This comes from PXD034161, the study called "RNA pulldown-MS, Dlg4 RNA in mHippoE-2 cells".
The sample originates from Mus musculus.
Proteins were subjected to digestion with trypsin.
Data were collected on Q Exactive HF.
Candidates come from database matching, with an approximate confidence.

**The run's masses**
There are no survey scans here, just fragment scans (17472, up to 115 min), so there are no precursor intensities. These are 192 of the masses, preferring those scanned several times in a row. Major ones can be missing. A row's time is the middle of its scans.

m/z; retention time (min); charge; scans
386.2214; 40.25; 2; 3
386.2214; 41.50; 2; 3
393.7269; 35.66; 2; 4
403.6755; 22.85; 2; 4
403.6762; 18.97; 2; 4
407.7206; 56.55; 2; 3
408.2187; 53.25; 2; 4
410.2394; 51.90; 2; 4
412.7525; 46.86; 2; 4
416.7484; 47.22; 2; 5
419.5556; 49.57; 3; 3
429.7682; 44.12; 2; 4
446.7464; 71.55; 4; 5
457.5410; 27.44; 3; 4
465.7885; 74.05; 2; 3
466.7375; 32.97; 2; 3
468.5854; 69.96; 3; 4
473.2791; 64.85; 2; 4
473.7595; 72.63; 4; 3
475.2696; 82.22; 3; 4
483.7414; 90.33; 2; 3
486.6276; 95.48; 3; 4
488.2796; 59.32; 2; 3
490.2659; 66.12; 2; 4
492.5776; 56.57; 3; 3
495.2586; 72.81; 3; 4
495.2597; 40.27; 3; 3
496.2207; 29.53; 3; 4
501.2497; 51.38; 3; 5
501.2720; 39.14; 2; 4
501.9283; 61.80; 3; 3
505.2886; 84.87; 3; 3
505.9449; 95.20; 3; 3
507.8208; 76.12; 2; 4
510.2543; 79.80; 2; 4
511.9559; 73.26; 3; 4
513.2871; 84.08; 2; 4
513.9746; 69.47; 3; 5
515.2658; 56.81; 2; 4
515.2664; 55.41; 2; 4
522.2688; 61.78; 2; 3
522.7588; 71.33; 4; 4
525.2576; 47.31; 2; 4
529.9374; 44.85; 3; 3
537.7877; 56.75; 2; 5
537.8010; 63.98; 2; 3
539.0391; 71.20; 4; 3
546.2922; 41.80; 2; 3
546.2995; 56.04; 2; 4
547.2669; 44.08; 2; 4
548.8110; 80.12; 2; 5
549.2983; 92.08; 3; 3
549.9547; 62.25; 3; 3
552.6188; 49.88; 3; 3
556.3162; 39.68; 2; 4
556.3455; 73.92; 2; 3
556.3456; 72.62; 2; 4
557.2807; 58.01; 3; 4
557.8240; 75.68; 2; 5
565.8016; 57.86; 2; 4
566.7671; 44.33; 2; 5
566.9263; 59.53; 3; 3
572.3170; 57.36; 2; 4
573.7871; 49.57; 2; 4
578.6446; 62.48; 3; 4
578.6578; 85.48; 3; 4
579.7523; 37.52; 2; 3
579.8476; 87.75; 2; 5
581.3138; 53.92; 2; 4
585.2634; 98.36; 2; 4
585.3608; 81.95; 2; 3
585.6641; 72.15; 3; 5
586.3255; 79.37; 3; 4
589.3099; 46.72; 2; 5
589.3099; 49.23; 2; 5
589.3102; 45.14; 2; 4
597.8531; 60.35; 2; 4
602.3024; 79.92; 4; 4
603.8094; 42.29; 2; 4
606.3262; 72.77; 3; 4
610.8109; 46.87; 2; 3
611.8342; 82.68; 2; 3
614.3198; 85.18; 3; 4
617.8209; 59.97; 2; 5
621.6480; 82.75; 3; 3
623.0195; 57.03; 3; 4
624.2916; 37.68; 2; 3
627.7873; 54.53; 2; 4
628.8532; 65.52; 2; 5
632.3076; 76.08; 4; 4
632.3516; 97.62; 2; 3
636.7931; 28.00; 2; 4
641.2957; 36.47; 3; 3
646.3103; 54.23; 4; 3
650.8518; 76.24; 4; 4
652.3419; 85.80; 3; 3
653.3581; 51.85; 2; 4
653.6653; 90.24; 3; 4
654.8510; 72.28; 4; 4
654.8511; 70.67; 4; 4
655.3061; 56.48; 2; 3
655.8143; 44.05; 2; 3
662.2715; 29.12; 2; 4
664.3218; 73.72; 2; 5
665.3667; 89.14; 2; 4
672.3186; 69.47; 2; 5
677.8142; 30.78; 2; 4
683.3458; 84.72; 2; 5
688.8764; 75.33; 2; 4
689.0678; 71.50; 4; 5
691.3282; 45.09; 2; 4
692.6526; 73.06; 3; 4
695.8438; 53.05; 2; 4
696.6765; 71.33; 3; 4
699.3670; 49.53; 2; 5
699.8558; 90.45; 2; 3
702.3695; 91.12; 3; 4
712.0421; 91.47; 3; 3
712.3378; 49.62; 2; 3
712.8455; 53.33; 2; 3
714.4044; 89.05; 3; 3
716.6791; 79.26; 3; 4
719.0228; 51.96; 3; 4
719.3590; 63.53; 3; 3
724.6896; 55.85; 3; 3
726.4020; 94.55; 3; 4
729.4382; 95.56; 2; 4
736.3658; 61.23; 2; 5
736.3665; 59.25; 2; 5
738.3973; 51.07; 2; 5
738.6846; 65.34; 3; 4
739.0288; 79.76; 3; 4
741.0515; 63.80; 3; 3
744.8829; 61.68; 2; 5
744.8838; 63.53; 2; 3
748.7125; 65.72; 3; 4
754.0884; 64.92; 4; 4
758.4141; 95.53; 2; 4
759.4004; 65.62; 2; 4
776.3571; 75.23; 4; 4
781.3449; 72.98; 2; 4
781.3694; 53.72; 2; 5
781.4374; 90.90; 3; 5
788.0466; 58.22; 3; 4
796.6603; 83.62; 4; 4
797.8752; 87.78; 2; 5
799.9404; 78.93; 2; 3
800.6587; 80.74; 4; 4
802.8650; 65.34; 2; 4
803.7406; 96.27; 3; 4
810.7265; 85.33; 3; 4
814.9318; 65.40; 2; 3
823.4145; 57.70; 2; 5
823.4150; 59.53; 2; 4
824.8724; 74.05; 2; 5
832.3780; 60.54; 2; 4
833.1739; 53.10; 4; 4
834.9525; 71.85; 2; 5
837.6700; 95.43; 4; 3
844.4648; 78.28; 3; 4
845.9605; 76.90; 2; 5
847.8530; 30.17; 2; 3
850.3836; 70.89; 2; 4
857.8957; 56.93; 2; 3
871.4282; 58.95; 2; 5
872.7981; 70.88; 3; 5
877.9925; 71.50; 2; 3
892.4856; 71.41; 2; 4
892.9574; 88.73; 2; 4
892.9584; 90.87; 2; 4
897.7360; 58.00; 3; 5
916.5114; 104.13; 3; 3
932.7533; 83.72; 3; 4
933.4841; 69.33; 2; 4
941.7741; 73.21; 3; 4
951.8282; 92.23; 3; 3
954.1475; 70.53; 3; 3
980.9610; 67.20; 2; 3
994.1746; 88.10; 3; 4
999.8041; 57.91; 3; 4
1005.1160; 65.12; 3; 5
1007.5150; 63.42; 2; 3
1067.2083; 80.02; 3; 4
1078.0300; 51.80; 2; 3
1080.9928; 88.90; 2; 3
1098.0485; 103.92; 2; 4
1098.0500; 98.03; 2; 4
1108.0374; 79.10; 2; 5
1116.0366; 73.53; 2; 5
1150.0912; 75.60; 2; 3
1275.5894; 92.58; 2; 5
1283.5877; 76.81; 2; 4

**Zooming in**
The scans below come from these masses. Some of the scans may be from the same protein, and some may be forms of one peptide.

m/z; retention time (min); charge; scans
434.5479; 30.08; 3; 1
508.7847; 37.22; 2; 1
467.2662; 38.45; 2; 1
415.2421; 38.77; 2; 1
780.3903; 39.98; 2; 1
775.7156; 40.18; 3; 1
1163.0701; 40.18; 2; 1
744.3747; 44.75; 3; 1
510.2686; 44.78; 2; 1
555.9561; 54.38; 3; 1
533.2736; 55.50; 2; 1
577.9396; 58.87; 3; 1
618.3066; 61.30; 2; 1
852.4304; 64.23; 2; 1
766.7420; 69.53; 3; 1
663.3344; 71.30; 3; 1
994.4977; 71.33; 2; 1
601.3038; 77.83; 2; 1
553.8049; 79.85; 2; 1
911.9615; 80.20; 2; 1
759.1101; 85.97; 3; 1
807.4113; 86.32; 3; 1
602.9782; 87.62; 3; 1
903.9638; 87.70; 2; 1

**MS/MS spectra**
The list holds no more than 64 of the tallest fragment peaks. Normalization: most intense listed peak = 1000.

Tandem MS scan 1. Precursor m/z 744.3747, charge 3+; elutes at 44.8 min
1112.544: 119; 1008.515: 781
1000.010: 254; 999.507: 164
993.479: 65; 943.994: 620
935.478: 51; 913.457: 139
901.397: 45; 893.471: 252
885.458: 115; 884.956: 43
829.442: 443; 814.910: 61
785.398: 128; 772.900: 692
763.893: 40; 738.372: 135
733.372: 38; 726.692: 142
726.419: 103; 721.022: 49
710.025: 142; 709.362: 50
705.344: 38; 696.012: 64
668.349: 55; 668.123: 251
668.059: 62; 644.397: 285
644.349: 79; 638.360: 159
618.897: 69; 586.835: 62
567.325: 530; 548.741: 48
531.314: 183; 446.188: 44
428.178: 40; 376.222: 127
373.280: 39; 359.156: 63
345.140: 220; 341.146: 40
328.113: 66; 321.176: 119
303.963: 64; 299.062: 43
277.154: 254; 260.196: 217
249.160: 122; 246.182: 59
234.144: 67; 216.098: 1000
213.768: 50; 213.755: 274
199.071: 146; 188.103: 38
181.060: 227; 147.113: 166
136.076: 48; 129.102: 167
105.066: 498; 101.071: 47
Best candidate: SQETQLGAEDRKEDLPLSSK
Confidence: confident, 99%
Annotated peaks:
mz,ion
147.113,y1
234.144,y2
321.176,y3
531.314,y5
644.397,y6
586.835,y10++
644.349,y11++
772.900,y14++
829.442,y15++
893.471,y16++
943.994,y17++
1008.515,y18++
216.098,b2
345.140,b3
446.188,b4
129.102,y1-H2O
763.893,y14-H2O++
884.956,y16-NH3++
935.478,y17-NH3++
1000.010,y18-NH3++
199.071,b2-NH3
328.113,b3-NH3
428.178,b4-H2O
188.103,a2
738.372,parent-H2O+++
341.146,int. QET-H2O
359.156,int. QET
101.071,imm(Q)

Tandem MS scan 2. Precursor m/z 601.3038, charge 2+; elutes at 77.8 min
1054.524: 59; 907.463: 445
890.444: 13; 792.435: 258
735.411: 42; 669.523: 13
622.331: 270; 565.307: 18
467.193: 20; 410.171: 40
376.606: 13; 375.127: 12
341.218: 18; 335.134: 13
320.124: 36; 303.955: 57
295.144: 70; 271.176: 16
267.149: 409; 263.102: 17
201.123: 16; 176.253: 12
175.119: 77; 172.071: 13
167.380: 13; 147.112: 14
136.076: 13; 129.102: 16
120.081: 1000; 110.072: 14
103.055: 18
Best candidate: FFN[+0.9840]GIGNYLR
Confidence: confident, 99%
Annotated peaks:
mz,ion
175.119,y1
565.307,y4
622.331,y5
735.411,y6
792.435,y7
907.463,y8
1054.524,y9
295.144,b2
410.171,b3
467.193,b4
271.176,y2-NH3
890.444,y8-NH3
267.149,a2
172.071,int. GN
263.102,int. FN[+0.9840]
320.124,int. FN[+0.9840]G
335.134,int. GNY
120.081,imm(F)
136.076,imm(Y)

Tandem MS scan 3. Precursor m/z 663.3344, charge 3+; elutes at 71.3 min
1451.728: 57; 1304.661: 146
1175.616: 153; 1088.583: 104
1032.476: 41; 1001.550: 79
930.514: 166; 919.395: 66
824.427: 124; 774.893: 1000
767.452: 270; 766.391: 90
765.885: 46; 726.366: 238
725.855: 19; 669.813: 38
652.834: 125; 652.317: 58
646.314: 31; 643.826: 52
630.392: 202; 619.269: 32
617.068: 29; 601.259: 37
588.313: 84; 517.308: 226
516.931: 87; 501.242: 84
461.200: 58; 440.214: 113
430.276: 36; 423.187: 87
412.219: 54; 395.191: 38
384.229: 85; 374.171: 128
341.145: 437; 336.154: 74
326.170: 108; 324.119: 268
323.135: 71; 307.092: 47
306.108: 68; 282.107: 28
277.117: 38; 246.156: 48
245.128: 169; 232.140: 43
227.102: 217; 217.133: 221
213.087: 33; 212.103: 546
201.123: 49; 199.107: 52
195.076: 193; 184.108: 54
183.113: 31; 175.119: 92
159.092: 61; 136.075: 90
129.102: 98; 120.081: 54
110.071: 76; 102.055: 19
Best candidate: NPEVPFESSAYHISALAR
Confidence: confident, 99%
Annotated peaks:
mz,ion
175.119,y1
246.156,y2
430.276,y4
517.308,y5
630.392,y6
767.452,y7
384.229,y7++
930.514,y8
1001.550,y9
1088.583,y10
1175.616,y11
588.313,y11++
1304.661,y12
652.834,y12++
1451.728,y13
726.366,y13++
774.893,y14++
824.427,y15++
212.103,b2
341.145,b3
440.214,b4
643.826,y12-H2O++
765.885,y14-H2O++
195.076,b2-NH3
323.135,b3-H2O
324.119,b3-NH3
423.187,b4-NH3
184.108,a2
412.219,a4
183.113,int. IS-H2O
199.107,int. PE-CO
201.123,int. IS
217.133,int. PF-CO
227.102,int. PE
245.128,int. PF
277.117,int. FE
326.170,int. PEV
374.171,int. PFE
461.200,int. PFES
501.242,int. YHIS
619.269,int. PFESSA
102.055,imm(E)
110.071,imm(H)
120.081,imm(F)
136.075,imm(Y)

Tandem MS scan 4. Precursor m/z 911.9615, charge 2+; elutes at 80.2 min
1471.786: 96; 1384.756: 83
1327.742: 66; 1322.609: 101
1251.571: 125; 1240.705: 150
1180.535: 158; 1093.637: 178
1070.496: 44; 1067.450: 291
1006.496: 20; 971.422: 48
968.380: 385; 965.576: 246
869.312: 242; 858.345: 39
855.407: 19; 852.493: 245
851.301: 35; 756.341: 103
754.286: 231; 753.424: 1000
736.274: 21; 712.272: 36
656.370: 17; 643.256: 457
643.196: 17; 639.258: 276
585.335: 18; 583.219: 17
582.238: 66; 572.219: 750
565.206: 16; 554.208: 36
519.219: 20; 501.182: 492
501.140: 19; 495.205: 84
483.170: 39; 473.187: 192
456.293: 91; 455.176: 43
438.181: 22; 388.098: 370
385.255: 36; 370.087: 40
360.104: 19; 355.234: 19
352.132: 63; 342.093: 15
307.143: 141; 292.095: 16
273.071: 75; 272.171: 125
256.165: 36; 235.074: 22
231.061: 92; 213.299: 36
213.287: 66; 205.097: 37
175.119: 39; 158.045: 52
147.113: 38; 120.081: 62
Best candidate: FGM[+15.9949]SGSFQLVPAEALPR
Confidence: confident, 99%
Annotated peaks:
mz,ion
175.119,y1
272.171,y2
385.255,y3
456.293,y4
585.335,y5
656.370,y6
753.424,y7
852.493,y8
965.576,y9
1093.637,y10
1240.705,y11
1327.742,y12
1384.756,y13
1471.786,y14
205.097,b2
352.132,b3
583.219,b6
858.345,b8
971.422,b9
1070.496,b10
519.219,b6-CH4SO
565.206,b6-H2O
712.272,b7-H2O
1006.496,b10-CH4SO
292.095,int. GM[+15.9949]S
120.081,imm(F)

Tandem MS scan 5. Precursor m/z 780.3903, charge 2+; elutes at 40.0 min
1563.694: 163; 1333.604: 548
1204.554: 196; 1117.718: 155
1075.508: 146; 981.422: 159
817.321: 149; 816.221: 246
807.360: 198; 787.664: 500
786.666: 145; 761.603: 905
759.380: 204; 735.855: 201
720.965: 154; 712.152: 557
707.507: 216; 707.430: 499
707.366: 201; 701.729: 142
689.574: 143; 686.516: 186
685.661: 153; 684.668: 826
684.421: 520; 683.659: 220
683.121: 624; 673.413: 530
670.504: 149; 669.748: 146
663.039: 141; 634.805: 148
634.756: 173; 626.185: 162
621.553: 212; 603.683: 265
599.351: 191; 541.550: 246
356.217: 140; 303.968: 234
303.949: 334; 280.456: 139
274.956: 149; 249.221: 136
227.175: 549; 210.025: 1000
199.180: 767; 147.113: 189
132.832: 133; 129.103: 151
Best candidate: IIEESTQC[+57.0215]GPQAVK
Confidence: fairly confident, 90%
Annotated peaks:
mz,ion
147.113,y1
599.351,y6
759.380,y7
1075.508,y10
1204.554,y11
1333.604,y12
227.175,b2
356.217,b3
129.103,y1-H2O
199.180,a2

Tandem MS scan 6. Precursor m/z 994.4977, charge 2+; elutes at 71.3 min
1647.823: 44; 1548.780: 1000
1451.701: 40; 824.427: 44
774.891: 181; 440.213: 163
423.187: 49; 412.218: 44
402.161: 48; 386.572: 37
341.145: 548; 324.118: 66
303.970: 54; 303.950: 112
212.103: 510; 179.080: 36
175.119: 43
Same neutral mass as scan 3, at another charge and at about the same time. Shared peaks include scan 3's b2, b3, b4, y1, y14++ and y15++.
Best candidate: NPEVPFESSAYHISALAR
Confidence: fairly confident, 90%
Annotated peaks:
mz,ion
175.119,y1
1548.780,y14
774.891,y14++
824.427,y15++
212.103,b2
341.145,b3
440.213,b4
324.118,b3-NH3
423.187,b4-NH3
412.218,a4

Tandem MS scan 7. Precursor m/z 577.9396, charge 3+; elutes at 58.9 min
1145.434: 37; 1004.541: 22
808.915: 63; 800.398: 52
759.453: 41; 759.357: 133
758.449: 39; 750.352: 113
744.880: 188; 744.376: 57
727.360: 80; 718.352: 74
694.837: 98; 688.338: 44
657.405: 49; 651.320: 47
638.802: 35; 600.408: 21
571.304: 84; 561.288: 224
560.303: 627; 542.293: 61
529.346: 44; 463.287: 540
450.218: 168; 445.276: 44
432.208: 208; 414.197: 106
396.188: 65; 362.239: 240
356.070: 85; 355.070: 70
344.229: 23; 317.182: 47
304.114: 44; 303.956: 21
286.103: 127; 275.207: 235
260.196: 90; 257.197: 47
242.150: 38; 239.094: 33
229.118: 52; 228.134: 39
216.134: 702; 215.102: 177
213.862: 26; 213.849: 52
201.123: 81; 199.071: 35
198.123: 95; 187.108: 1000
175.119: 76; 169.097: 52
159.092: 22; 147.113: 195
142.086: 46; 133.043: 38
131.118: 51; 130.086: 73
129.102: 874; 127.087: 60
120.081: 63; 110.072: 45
Best candidate: DVESC[+57.0215]HDM[+15.9949]AALNILK
Confidence: confident, 99%
Annotated peaks:
mz,ion
147.113,y1
260.196,y2
600.408,y5
1004.541,y9
571.304,y10++
651.320,y11++
694.837,y12++
759.357,y13++
215.102,b2
129.102,y1-H2O
130.086,y1-NH3
727.360,y13-CH4SO++
750.352,y13-H2O++
187.108,a2
110.072,imm(H)
133.043,imm(C(cam))

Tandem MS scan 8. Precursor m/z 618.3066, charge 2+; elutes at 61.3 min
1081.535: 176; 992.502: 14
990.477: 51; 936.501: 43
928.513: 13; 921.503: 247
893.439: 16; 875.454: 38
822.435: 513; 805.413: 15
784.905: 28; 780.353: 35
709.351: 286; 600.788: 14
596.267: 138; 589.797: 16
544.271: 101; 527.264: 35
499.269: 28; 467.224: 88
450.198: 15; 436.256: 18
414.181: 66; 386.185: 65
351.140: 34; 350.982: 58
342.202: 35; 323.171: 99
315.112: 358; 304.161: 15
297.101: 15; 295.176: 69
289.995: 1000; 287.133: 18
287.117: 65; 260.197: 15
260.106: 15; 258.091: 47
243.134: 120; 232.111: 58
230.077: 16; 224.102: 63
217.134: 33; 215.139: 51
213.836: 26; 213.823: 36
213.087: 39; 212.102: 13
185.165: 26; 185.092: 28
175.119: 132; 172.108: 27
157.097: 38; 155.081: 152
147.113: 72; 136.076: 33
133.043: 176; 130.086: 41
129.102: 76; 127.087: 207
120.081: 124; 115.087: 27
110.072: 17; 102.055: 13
Best candidate: GPC[+57.0215]VLLEYER
Confidence: confident, 99%
Annotated peaks:
mz,ion
175.119,y1
304.161,y2
467.224,y3
596.267,y4
709.351,y5
822.435,y6
921.503,y7
1081.535,y8
589.797,y9++
155.081,b2
315.112,b3
414.181,b4
527.264,b5
287.133,y2-NH3
450.198,y3-NH3
805.413,y6-NH3
297.101,b3-H2O
127.087,a2
287.117,a3
386.185,a4
499.269,a5
215.139,int. LE-CO
232.111,int. C[+57.0215]V-CO
243.134,int. LE
258.091,int. PC[+57.0215]
260.106,int. C[+57.0215]V
102.055,imm(E)
133.043,imm(C(cam))
136.076,imm(Y)

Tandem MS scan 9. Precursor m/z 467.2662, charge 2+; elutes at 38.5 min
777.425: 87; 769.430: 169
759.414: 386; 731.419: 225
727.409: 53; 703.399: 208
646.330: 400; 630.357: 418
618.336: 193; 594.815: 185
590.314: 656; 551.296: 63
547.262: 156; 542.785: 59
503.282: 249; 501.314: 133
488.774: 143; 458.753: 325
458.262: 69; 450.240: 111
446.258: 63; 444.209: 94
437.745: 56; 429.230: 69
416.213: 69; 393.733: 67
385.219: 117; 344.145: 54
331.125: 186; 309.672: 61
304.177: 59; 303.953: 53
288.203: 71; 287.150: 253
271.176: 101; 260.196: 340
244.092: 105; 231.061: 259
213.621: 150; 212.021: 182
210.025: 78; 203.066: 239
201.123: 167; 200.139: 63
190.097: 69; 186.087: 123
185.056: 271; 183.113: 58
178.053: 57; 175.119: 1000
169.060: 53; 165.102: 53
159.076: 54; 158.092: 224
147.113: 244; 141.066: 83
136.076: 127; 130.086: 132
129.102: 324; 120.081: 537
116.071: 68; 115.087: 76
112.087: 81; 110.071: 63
Best candidate: FRENVLR
Confidence: confident, 99%
Annotated peaks:
mz,ion
175.119,y1
288.203,y2
501.314,y4
630.357,y5
393.733,y6++
304.177,b2
547.262,b4
646.330,b5
759.414,b6
158.092,y1-NH3
271.176,y2-NH3
769.430,y6-NH3
385.219,y6-NH3++
287.150,b2-NH3
618.336,a5
731.419,a6
458.262,parent-H2O++
458.753,parent-NH3++
244.092,int. EN
112.087,imm(R-NH3)
120.081,imm(F)

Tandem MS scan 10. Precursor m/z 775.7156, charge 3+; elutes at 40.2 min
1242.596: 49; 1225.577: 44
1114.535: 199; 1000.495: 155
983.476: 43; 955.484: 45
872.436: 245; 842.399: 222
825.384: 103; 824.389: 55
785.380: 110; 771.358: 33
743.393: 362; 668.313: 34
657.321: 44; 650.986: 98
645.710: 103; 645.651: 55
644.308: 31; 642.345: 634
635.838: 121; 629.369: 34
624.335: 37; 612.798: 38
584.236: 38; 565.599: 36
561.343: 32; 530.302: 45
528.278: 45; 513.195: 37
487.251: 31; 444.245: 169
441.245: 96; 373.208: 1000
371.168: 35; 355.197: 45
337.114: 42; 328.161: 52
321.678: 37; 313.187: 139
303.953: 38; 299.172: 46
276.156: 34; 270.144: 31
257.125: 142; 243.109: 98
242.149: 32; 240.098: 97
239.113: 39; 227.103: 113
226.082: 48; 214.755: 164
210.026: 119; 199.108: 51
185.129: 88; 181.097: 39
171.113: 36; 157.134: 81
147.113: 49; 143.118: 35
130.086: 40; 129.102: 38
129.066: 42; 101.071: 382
Best candidate: IAQQSEGAGLQQNQETPTAPEK
Confidence: confident, 99%
Annotated peaks:
mz,ion
147.113,y1
276.156,y2
373.208,y3
444.245,y4
642.345,y6
321.678,y6++
743.393,y7
872.436,y8
1000.495,y9
1114.535,y10
1242.596,y11
185.129,b2
313.187,b3
441.245,b4
528.278,b5
657.321,b6
785.380,b8
842.399,b9
955.484,b10
129.102,y1-H2O
130.086,y1-NH3
355.197,y3-H2O
624.335,y6-H2O
983.476,y9-NH3
1225.577,y11-NH3
612.798,y11-H2O++
824.389,b9-H2O
157.134,a2
129.066,int. GA
143.118,int. GL-CO
171.113,int. GL
181.097,int. TP-H2O
199.108,int. TP
227.103,int. PE
242.149,int. LQ
243.109,int. QN
257.125,int. QQ
270.144,int. PTA
299.172,int. GLQ
328.161,int. AQQ
371.168,int. QQN
101.071,imm(Q)

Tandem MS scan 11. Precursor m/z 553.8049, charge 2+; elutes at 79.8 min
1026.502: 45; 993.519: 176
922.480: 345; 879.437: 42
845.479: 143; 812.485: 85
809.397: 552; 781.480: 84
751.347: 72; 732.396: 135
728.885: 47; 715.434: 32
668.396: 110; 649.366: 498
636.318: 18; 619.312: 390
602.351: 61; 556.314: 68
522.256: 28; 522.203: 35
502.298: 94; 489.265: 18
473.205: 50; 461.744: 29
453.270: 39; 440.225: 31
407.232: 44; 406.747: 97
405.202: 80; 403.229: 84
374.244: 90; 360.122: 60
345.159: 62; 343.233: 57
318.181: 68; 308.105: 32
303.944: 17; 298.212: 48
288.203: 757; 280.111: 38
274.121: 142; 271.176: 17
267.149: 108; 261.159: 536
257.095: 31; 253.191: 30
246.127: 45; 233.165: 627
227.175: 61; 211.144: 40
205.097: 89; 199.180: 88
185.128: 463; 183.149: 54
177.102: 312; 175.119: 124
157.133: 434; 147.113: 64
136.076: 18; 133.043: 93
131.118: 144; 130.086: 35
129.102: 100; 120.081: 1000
Best candidate: LALC[+57.0215]FVDIR
Confidence: confident, 99%
Annotated peaks:
mz,ion
175.119,y1
288.203,y2
403.229,y3
502.298,y4
649.366,y5
809.397,y6
405.202,y6++
922.480,y7
461.744,y7++
993.519,y8
185.128,b2
298.212,b3
271.176,y2-NH3
157.133,a2
246.127,int. LC[+57.0215]-CO
274.121,int. LC[+57.0215]
280.111,int. C[+57.0215]F-CO
308.105,int. C[+57.0215]F
345.159,int. ALC[+57.0215]
522.203,int. C[+57.0215]FVD
120.081,imm(F)
133.043,imm(C(cam))
Another precursor seems to contribute: GFGFILFKDSSSVEK, charge 3, m/z 554.29; its peaks: y1 147.113, b2 205.097, y6 636.318, y7 751.347, y8 879.437, y9 1026.502

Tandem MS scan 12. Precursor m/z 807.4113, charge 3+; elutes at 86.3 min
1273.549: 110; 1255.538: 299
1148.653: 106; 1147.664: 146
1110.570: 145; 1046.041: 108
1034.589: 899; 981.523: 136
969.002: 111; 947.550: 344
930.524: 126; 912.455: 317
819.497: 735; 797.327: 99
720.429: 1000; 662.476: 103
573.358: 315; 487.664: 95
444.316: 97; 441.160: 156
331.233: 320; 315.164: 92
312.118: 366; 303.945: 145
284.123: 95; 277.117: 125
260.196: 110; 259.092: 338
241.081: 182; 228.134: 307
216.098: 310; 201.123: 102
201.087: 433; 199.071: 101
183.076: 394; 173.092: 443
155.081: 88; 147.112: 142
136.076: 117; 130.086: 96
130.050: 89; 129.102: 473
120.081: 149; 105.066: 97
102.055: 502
Best candidate: EAEEENLNKSEISQVFEIALK
Confidence: confident, 99%
Annotated peaks:
mz,ion
147.112,y1
260.196,y2
331.233,y3
444.316,y4
573.358,y5
720.429,y6
819.497,y7
947.550,y8
1034.589,y9
1147.664,y10
981.523,y17++
1046.041,y18++
1110.570,y19++
201.087,b2
1273.549,b11
129.102,y1-H2O
130.086,y1-NH3
930.524,y8-NH3
183.076,b2-H2O
312.118,b3-H2O
441.160,b4-H2O
797.327,b7-H2O
1255.538,b11-H2O
102.055,a1
173.092,a2
201.123,int. IS
216.098,int. SQ
228.134,int. NL
241.081,int. EE-H2O
259.092,int. EE
277.117,int. FE
315.164,int. SQV
120.081,imm(F)

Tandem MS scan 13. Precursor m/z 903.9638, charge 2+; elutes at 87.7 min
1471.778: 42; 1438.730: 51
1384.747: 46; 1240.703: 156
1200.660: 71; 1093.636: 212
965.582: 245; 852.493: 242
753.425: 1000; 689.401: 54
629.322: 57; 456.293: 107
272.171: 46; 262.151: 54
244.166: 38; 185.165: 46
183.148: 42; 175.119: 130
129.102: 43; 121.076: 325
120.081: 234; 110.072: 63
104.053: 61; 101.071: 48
Compared with scan 4, this peptide measures about 16.00 Da lighter. The peaks in common include scan 4's y4, y7, y8, y9, y10, y11, y13 and y14.
Best candidate: FGMSGSFQLVPAEALPR
Confidence: confident, 99%
Annotated peaks:
mz,ion
175.119,y1
272.171,y2
456.293,y4
753.425,y7
852.493,y8
965.582,y9
1093.636,y10
1240.703,y11
1384.747,y13
1471.778,y14
101.071,imm(Q)
104.053,imm(M)
120.081,imm(F)

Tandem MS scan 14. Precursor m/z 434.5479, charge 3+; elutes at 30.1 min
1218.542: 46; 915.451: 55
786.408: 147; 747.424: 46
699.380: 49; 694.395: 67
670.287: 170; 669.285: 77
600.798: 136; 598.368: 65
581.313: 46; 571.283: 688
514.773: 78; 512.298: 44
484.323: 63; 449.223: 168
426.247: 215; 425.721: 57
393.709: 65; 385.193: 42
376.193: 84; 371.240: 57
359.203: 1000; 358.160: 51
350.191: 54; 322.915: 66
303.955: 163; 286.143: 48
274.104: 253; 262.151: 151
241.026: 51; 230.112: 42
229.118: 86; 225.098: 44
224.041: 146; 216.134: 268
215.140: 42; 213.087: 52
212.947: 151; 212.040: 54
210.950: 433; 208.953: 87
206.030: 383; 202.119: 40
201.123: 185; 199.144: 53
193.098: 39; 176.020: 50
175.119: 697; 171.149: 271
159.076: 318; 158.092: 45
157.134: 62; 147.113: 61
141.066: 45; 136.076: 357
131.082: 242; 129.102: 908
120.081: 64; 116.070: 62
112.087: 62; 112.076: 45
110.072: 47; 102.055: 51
Best candidate: TGDLESKPDPSR
Confidence: confident, 99%
Annotated peaks:
mz,ion
175.119,y1
262.151,y2
359.203,y3
571.283,y5
286.143,y5++
699.380,y6
350.191,y6++
786.408,y7
393.709,y7++
915.451,y8
514.773,y9++
600.798,y11++
159.076,b2
274.104,b3
158.092,y1-NH3
385.193,y7-NH3++
449.223,y8-H2O++
141.066,b2-H2O
131.082,a2
201.123,int. DL-CO
213.087,int. PD
216.134,int. SK
229.118,int. DL
358.160,int. DLE
102.055,imm(E)
112.087,imm(R-NH3)

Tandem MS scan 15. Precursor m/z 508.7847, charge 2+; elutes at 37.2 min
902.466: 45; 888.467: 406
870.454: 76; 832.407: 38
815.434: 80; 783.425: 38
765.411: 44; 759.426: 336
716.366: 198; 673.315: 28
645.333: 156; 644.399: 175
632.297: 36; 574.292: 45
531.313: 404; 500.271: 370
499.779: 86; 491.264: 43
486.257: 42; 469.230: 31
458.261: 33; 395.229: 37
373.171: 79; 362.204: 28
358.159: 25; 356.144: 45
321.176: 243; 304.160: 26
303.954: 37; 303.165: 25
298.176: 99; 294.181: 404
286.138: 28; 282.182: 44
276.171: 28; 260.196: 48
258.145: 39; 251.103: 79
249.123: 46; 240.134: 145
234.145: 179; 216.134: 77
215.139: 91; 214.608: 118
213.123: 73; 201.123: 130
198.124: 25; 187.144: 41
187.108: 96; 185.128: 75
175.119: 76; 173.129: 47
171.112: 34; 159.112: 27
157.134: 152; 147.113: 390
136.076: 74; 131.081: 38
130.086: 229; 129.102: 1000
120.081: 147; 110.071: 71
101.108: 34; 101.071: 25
Against scan 1, this peptide measures about 1214.55 Da lighter. The peaks in common include scan 1's y1, y2, y3, y5 and y6.
Best candidate: KEDLPLSSK
Confidence: confident, 99%
Annotated peaks:
mz,ion
147.113,y1
234.145,y2
321.176,y3
531.313,y5
644.399,y6
759.426,y7
888.467,y8
258.145,b2
373.171,b3
486.257,b4
783.425,b7
870.454,b8
129.102,y1-H2O
130.086,y1-NH3
216.134,y2-H2O
303.165,y3-H2O
240.134,b2-H2O
356.144,b3-NH3
469.230,b4-NH3
765.411,b7-H2O
101.108,a1
458.261,a4
499.779,parent-H2O++
500.271,parent-NH3++
173.129,int. LS-CO
201.123,int. LS
298.176,int. PLS
358.159,int. EDL

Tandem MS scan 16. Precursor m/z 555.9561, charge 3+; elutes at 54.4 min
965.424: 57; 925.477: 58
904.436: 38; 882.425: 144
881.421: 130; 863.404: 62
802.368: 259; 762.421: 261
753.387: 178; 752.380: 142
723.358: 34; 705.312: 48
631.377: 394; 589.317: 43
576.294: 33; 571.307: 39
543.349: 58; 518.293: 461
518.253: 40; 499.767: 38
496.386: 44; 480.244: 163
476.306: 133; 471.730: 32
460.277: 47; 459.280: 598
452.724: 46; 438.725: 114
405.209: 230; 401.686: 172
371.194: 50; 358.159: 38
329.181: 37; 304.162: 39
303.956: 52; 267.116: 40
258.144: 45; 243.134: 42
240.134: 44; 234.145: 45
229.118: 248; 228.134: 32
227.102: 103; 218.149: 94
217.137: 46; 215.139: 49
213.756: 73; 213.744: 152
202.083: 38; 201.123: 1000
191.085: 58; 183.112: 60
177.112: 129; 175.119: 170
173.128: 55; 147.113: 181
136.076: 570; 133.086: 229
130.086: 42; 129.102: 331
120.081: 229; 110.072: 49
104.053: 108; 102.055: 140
Best candidate: KEKEPEYMLLTER
Confidence: confident, 99%
Annotated peaks:
mz,ion
175.119,y1
304.162,y2
405.209,y3
518.293,y4
631.377,y5
762.421,y6
925.477,y7
576.294,y9++
258.144,b2
371.194,b6++
904.436,b7
452.724,b7++
518.253,b8++
240.134,b2-H2O
723.358,b6-H2O
102.055,imm(E)
104.053,imm(M)
136.076,imm(Y)

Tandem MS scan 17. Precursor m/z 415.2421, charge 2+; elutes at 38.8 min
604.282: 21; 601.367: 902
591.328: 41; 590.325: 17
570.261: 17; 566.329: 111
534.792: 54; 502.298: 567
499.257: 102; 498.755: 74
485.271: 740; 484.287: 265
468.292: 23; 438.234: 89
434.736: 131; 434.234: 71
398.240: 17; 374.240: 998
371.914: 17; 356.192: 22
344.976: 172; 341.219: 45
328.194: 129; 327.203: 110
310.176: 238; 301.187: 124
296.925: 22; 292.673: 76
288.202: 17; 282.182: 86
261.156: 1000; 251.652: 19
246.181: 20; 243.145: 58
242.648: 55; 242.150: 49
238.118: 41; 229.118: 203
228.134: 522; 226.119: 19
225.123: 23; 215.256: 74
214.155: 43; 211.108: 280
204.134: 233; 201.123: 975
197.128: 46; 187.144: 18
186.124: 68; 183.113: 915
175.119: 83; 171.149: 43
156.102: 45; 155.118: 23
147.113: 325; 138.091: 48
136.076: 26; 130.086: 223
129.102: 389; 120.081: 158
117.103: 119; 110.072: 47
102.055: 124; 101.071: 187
Best candidate: EVVQLGGK
Confidence: confident, 99%
Annotated peaks:
mz,ion
147.113,y1
204.134,y2
261.156,y3
374.240,y4
502.298,y5
251.652,y5++
601.367,y6
301.187,y6++
229.118,b2
129.102,y1-H2O
130.086,y1-NH3
186.124,y2-H2O
243.145,y3-H2O
485.271,y5-NH3
292.673,y6-NH3++
211.108,b2-H2O
310.176,b3-H2O
438.234,b4-H2O
102.055,a1
201.123,a2
214.155,int. QL-CO
228.134,int. VQ
242.150,int. QL
327.203,int. VVQ
341.219,int. VQL
356.192,int. QLGG
398.240,int. VQLG
101.071,imm(Q)

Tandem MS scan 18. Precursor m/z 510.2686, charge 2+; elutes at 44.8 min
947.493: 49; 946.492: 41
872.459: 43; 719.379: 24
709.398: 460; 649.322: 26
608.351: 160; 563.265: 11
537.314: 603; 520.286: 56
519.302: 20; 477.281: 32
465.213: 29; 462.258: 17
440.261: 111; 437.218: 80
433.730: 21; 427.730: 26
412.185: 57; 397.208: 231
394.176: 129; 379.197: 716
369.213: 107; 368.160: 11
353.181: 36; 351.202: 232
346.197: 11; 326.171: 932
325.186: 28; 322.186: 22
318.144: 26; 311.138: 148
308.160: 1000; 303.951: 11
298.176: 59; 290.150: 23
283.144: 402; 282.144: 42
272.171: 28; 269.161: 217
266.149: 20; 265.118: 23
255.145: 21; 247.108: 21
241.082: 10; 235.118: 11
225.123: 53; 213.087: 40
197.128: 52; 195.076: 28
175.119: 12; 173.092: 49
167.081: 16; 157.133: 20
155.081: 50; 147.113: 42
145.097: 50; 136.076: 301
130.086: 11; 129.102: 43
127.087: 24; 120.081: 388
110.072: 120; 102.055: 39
Best candidate: FYTAPPAPR
Confidence: confident, 99%
Annotated peaks:
mz,ion
175.119,y1
272.171,y2
440.261,y4
537.314,y5
269.161,y5++
608.351,y6
709.398,y7
872.459,y8
311.138,b2
412.185,b3
255.145,y2-NH3
520.286,y5-NH3
346.197,y7-H2O++
427.730,y8-H2O++
394.176,b3-H2O
465.213,b4-H2O
283.144,a2
145.097,int. TA-CO
155.081,int. TA-H2O
173.092,int. TA
247.108,int. YT-H2O
265.118,int. YT
266.149,int. APP
120.081,imm(F)
136.076,imm(Y)

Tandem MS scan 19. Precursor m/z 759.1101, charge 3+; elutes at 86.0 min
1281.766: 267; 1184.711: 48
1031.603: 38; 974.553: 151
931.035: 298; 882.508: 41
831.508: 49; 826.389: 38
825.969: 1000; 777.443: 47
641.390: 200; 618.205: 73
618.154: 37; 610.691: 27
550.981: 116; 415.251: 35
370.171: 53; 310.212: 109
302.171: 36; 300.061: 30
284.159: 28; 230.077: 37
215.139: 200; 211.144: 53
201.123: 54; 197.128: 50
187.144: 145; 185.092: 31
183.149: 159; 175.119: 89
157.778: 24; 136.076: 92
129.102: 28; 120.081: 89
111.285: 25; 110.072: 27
Best candidate: LTLSPLPGSQPPQKPLSLVFR
Confidence: confident, 99%
Annotated peaks:
mz,ion
175.119,y1
831.508,y7
1184.711,y10
1281.766,y11
641.390,y11++
777.443,y14++
825.969,y15++
882.508,y16++
931.035,y17++
974.553,y18++
215.139,b2
415.251,b4
197.128,b2-H2O
310.212,b3-H2O
187.144,a2
183.149,int. PL-CO
185.092,int. SP
201.123,int. LS
211.144,int. PL
284.159,int. TLS-H2O
302.171,int. TLS
370.171,int. PGSQ
120.081,imm(F)

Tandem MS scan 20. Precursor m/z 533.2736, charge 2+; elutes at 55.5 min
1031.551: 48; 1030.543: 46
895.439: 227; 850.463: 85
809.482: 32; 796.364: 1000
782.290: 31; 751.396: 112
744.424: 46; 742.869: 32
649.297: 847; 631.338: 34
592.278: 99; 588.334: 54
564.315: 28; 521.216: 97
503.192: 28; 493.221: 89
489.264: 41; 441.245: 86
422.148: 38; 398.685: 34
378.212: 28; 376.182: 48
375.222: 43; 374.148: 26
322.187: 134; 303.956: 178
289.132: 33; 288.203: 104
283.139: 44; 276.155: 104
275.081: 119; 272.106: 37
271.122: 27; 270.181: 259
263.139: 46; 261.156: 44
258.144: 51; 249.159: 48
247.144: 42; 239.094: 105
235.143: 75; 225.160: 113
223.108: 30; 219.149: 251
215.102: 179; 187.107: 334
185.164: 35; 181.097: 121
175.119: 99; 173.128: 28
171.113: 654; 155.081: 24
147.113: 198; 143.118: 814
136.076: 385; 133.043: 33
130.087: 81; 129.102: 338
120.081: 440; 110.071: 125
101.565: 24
Best candidate: GLVFGGC[+57.0215]VEK
Confidence: confident, 99%
Annotated peaks:
mz,ion
147.113,y1
276.155,y2
375.222,y3
592.278,y5
649.297,y6
796.364,y7
398.685,y7++
895.439,y8
171.113,b2
270.181,b3
129.102,y1-H2O
130.087,y1-NH3
258.144,y2-H2O
143.118,a2
219.149,int. VF-CO
247.144,int. VF
275.081,int. GGC[+57.0215]
374.148,int. GGC[+57.0215]V
422.148,int. FGGC[+57.0215]
120.081,imm(F)
133.043,imm(C(cam))

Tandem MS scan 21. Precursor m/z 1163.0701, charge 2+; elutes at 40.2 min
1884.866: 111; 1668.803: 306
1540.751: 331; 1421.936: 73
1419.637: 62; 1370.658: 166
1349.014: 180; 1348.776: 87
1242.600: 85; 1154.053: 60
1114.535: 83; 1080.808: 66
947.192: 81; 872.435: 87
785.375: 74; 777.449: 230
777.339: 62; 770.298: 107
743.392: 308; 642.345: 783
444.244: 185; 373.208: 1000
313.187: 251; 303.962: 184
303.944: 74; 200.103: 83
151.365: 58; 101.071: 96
Same neutral mass as scan 10, at another charge and at about the same time. Shared peaks include that scan's b8, y3, y4, y6, y7, y8, y10 and y11.
Best candidate: IAQQSEGAGLQQNQETPTAPEK
Confidence: confident, 99%
Annotated peaks:
mz,ion
373.208,y3
444.244,y4
642.345,y6
743.392,y7
872.435,y8
1114.535,y10
1242.600,y11
1370.658,y12
1540.751,y14
1668.803,y16
313.187,b3
785.375,b8
1154.053,parent-H2O++
200.103,int. AQ
101.071,imm(Q)

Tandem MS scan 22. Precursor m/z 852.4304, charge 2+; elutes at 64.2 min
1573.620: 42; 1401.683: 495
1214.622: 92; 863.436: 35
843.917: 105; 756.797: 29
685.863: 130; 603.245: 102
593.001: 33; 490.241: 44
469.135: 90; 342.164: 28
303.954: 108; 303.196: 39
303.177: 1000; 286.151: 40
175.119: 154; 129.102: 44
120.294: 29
Best candidate: AFDRPIC[+57.0215]EALLDQR
Confidence: fairly confident, 90%
Annotated peaks:
mz,ion
175.119,y1
303.177,y2
1214.622,y10
685.863,y11++
490.241,b4
1401.683,b12
286.151,y2-NH3
843.917,parent-NH3++

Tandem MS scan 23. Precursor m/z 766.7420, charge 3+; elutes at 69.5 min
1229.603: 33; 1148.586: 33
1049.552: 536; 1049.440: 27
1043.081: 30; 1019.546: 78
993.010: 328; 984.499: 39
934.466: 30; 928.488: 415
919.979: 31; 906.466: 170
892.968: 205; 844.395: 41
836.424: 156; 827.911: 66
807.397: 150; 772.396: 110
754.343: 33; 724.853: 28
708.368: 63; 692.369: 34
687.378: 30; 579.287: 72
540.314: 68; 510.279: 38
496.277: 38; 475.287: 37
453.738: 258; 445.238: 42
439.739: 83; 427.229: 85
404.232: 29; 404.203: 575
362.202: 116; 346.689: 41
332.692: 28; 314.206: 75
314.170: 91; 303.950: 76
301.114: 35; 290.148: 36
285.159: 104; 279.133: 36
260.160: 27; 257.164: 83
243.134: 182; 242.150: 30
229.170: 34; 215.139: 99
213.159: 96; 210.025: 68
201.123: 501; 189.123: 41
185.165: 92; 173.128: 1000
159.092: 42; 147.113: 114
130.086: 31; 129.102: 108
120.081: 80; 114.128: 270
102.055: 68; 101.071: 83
Best candidate: TVLEALQQC[+57.0215]RPSPELTLSQK
Confidence: confident, 99%
Annotated peaks:
mz,ion
147.113,y1
362.202,y3
475.287,y4
708.368,y12++
772.396,y13++
836.424,y14++
892.968,y15++
928.488,y16++
993.010,y17++
1049.552,y18++
201.123,b2
314.206,b3
129.102,y1-H2O
130.086,y1-NH3
827.911,y14-NH3++
919.979,y16-NH3++
984.499,y17-NH3++
496.277,b5-H2O
173.128,a2
185.165,int. VL-CO
213.159,int. VL
215.139,int. LT
242.150,int. LQ
243.134,int. LE
314.170,int. LEA
101.071,imm(Q)
102.055,imm(E)

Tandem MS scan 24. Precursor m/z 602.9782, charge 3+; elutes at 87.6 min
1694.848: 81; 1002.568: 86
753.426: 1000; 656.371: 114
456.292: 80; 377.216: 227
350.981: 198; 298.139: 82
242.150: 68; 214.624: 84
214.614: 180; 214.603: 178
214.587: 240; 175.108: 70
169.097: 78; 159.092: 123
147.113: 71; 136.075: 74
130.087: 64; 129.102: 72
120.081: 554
Compared with scan 4, this peptide measures about 16.00 Da lighter. The peaks in common include scan 4's y4, y6 and y7.
Best candidate: FGMSGSFQLVPAEALPR
Confidence: tentative, 60%
Annotated peaks:
mz,ion
456.292,y4
656.371,y6
753.426,y7
377.216,y7++
169.097,int. PA
242.150,int. QL
298.139,int. PAE
120.081,imm(F)

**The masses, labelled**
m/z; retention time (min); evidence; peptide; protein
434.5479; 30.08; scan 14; TGDLESKPDPSR; Mtcl2
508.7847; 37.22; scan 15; KEDLPLSSK; Neil1
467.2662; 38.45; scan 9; FRENVLR; Neil1
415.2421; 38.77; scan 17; EVVQLGGK; Neil1
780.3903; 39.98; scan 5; IIEESTQC[+57.0215]GPQAVK; Polr1a
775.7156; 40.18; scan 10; IAQQSEGAGLQQNQETPTAPEK; Neil1
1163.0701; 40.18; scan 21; IAQQSEGAGLQQNQETPTAPEK; Neil1
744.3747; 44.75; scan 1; SQETQLGAEDRKEDLPLSSK; Neil1
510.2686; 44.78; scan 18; FYTAPPAPR; Neil1
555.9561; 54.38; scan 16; KEKEPEYMLLTER; Stau1
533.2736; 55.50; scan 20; GLVFGGC[+57.0215]VEK; Neil1
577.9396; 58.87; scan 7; DVESC[+57.0215]HDM[+15.9949]AALNILK; Stau1
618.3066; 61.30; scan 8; GPC[+57.0215]VLLEYER; Neil1
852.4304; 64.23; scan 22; AFDRPIC[+57.0215]EALLDQR; Neil1
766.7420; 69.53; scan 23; TVLEALQQC[+57.0215]RPSPELTLSQK; Neil1
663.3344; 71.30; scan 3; NPEVPFESSAYHISALAR; Neil1
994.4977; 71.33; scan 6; NPEVPFESSAYHISALAR; Neil1
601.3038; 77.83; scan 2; FFN[+0.9840]GIGNYLR; Neil1
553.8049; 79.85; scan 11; LALC[+57.0215]FVDIR; Neil1
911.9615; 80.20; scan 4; FGM[+15.9949]SGSFQLVPAEALPR; Neil1
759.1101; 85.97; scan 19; LTLSPLPGSQPPQKPLSLVFR; Neil1
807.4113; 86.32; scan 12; EAEEENLNKSEISQVFEIALK; Stau1
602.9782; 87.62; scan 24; FGMSGSFQLVPAEALPR (uncertain); Neil1, if the peptide is right
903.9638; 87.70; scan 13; FGMSGSFQLVPAEALPR; Neil1

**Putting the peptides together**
- Scans 1, 2, 3, 4, 6, 8, 9, 10, 11, 13, 15, 17, 18, 19, 20, 21, 22 and 23: 15 peptides of Endonuclease 8-like 1 (Neil1, Q8K4Q6). These scans cover residues 20-29, 35-52, 58-95, 101-118, 134-150, 156-179, 196-215, 235-242, 300-319 and 335-356 of its 389 residues. Scan 24 may belong here too.
- Scans 7, 12 and 16: 3 peptides of Double-stranded RNA-binding protein Staufen homolog 1 (Stau1, Q9Z108). These scans cover residues 87-107, 209-221 and 447-461 of its 487 residues.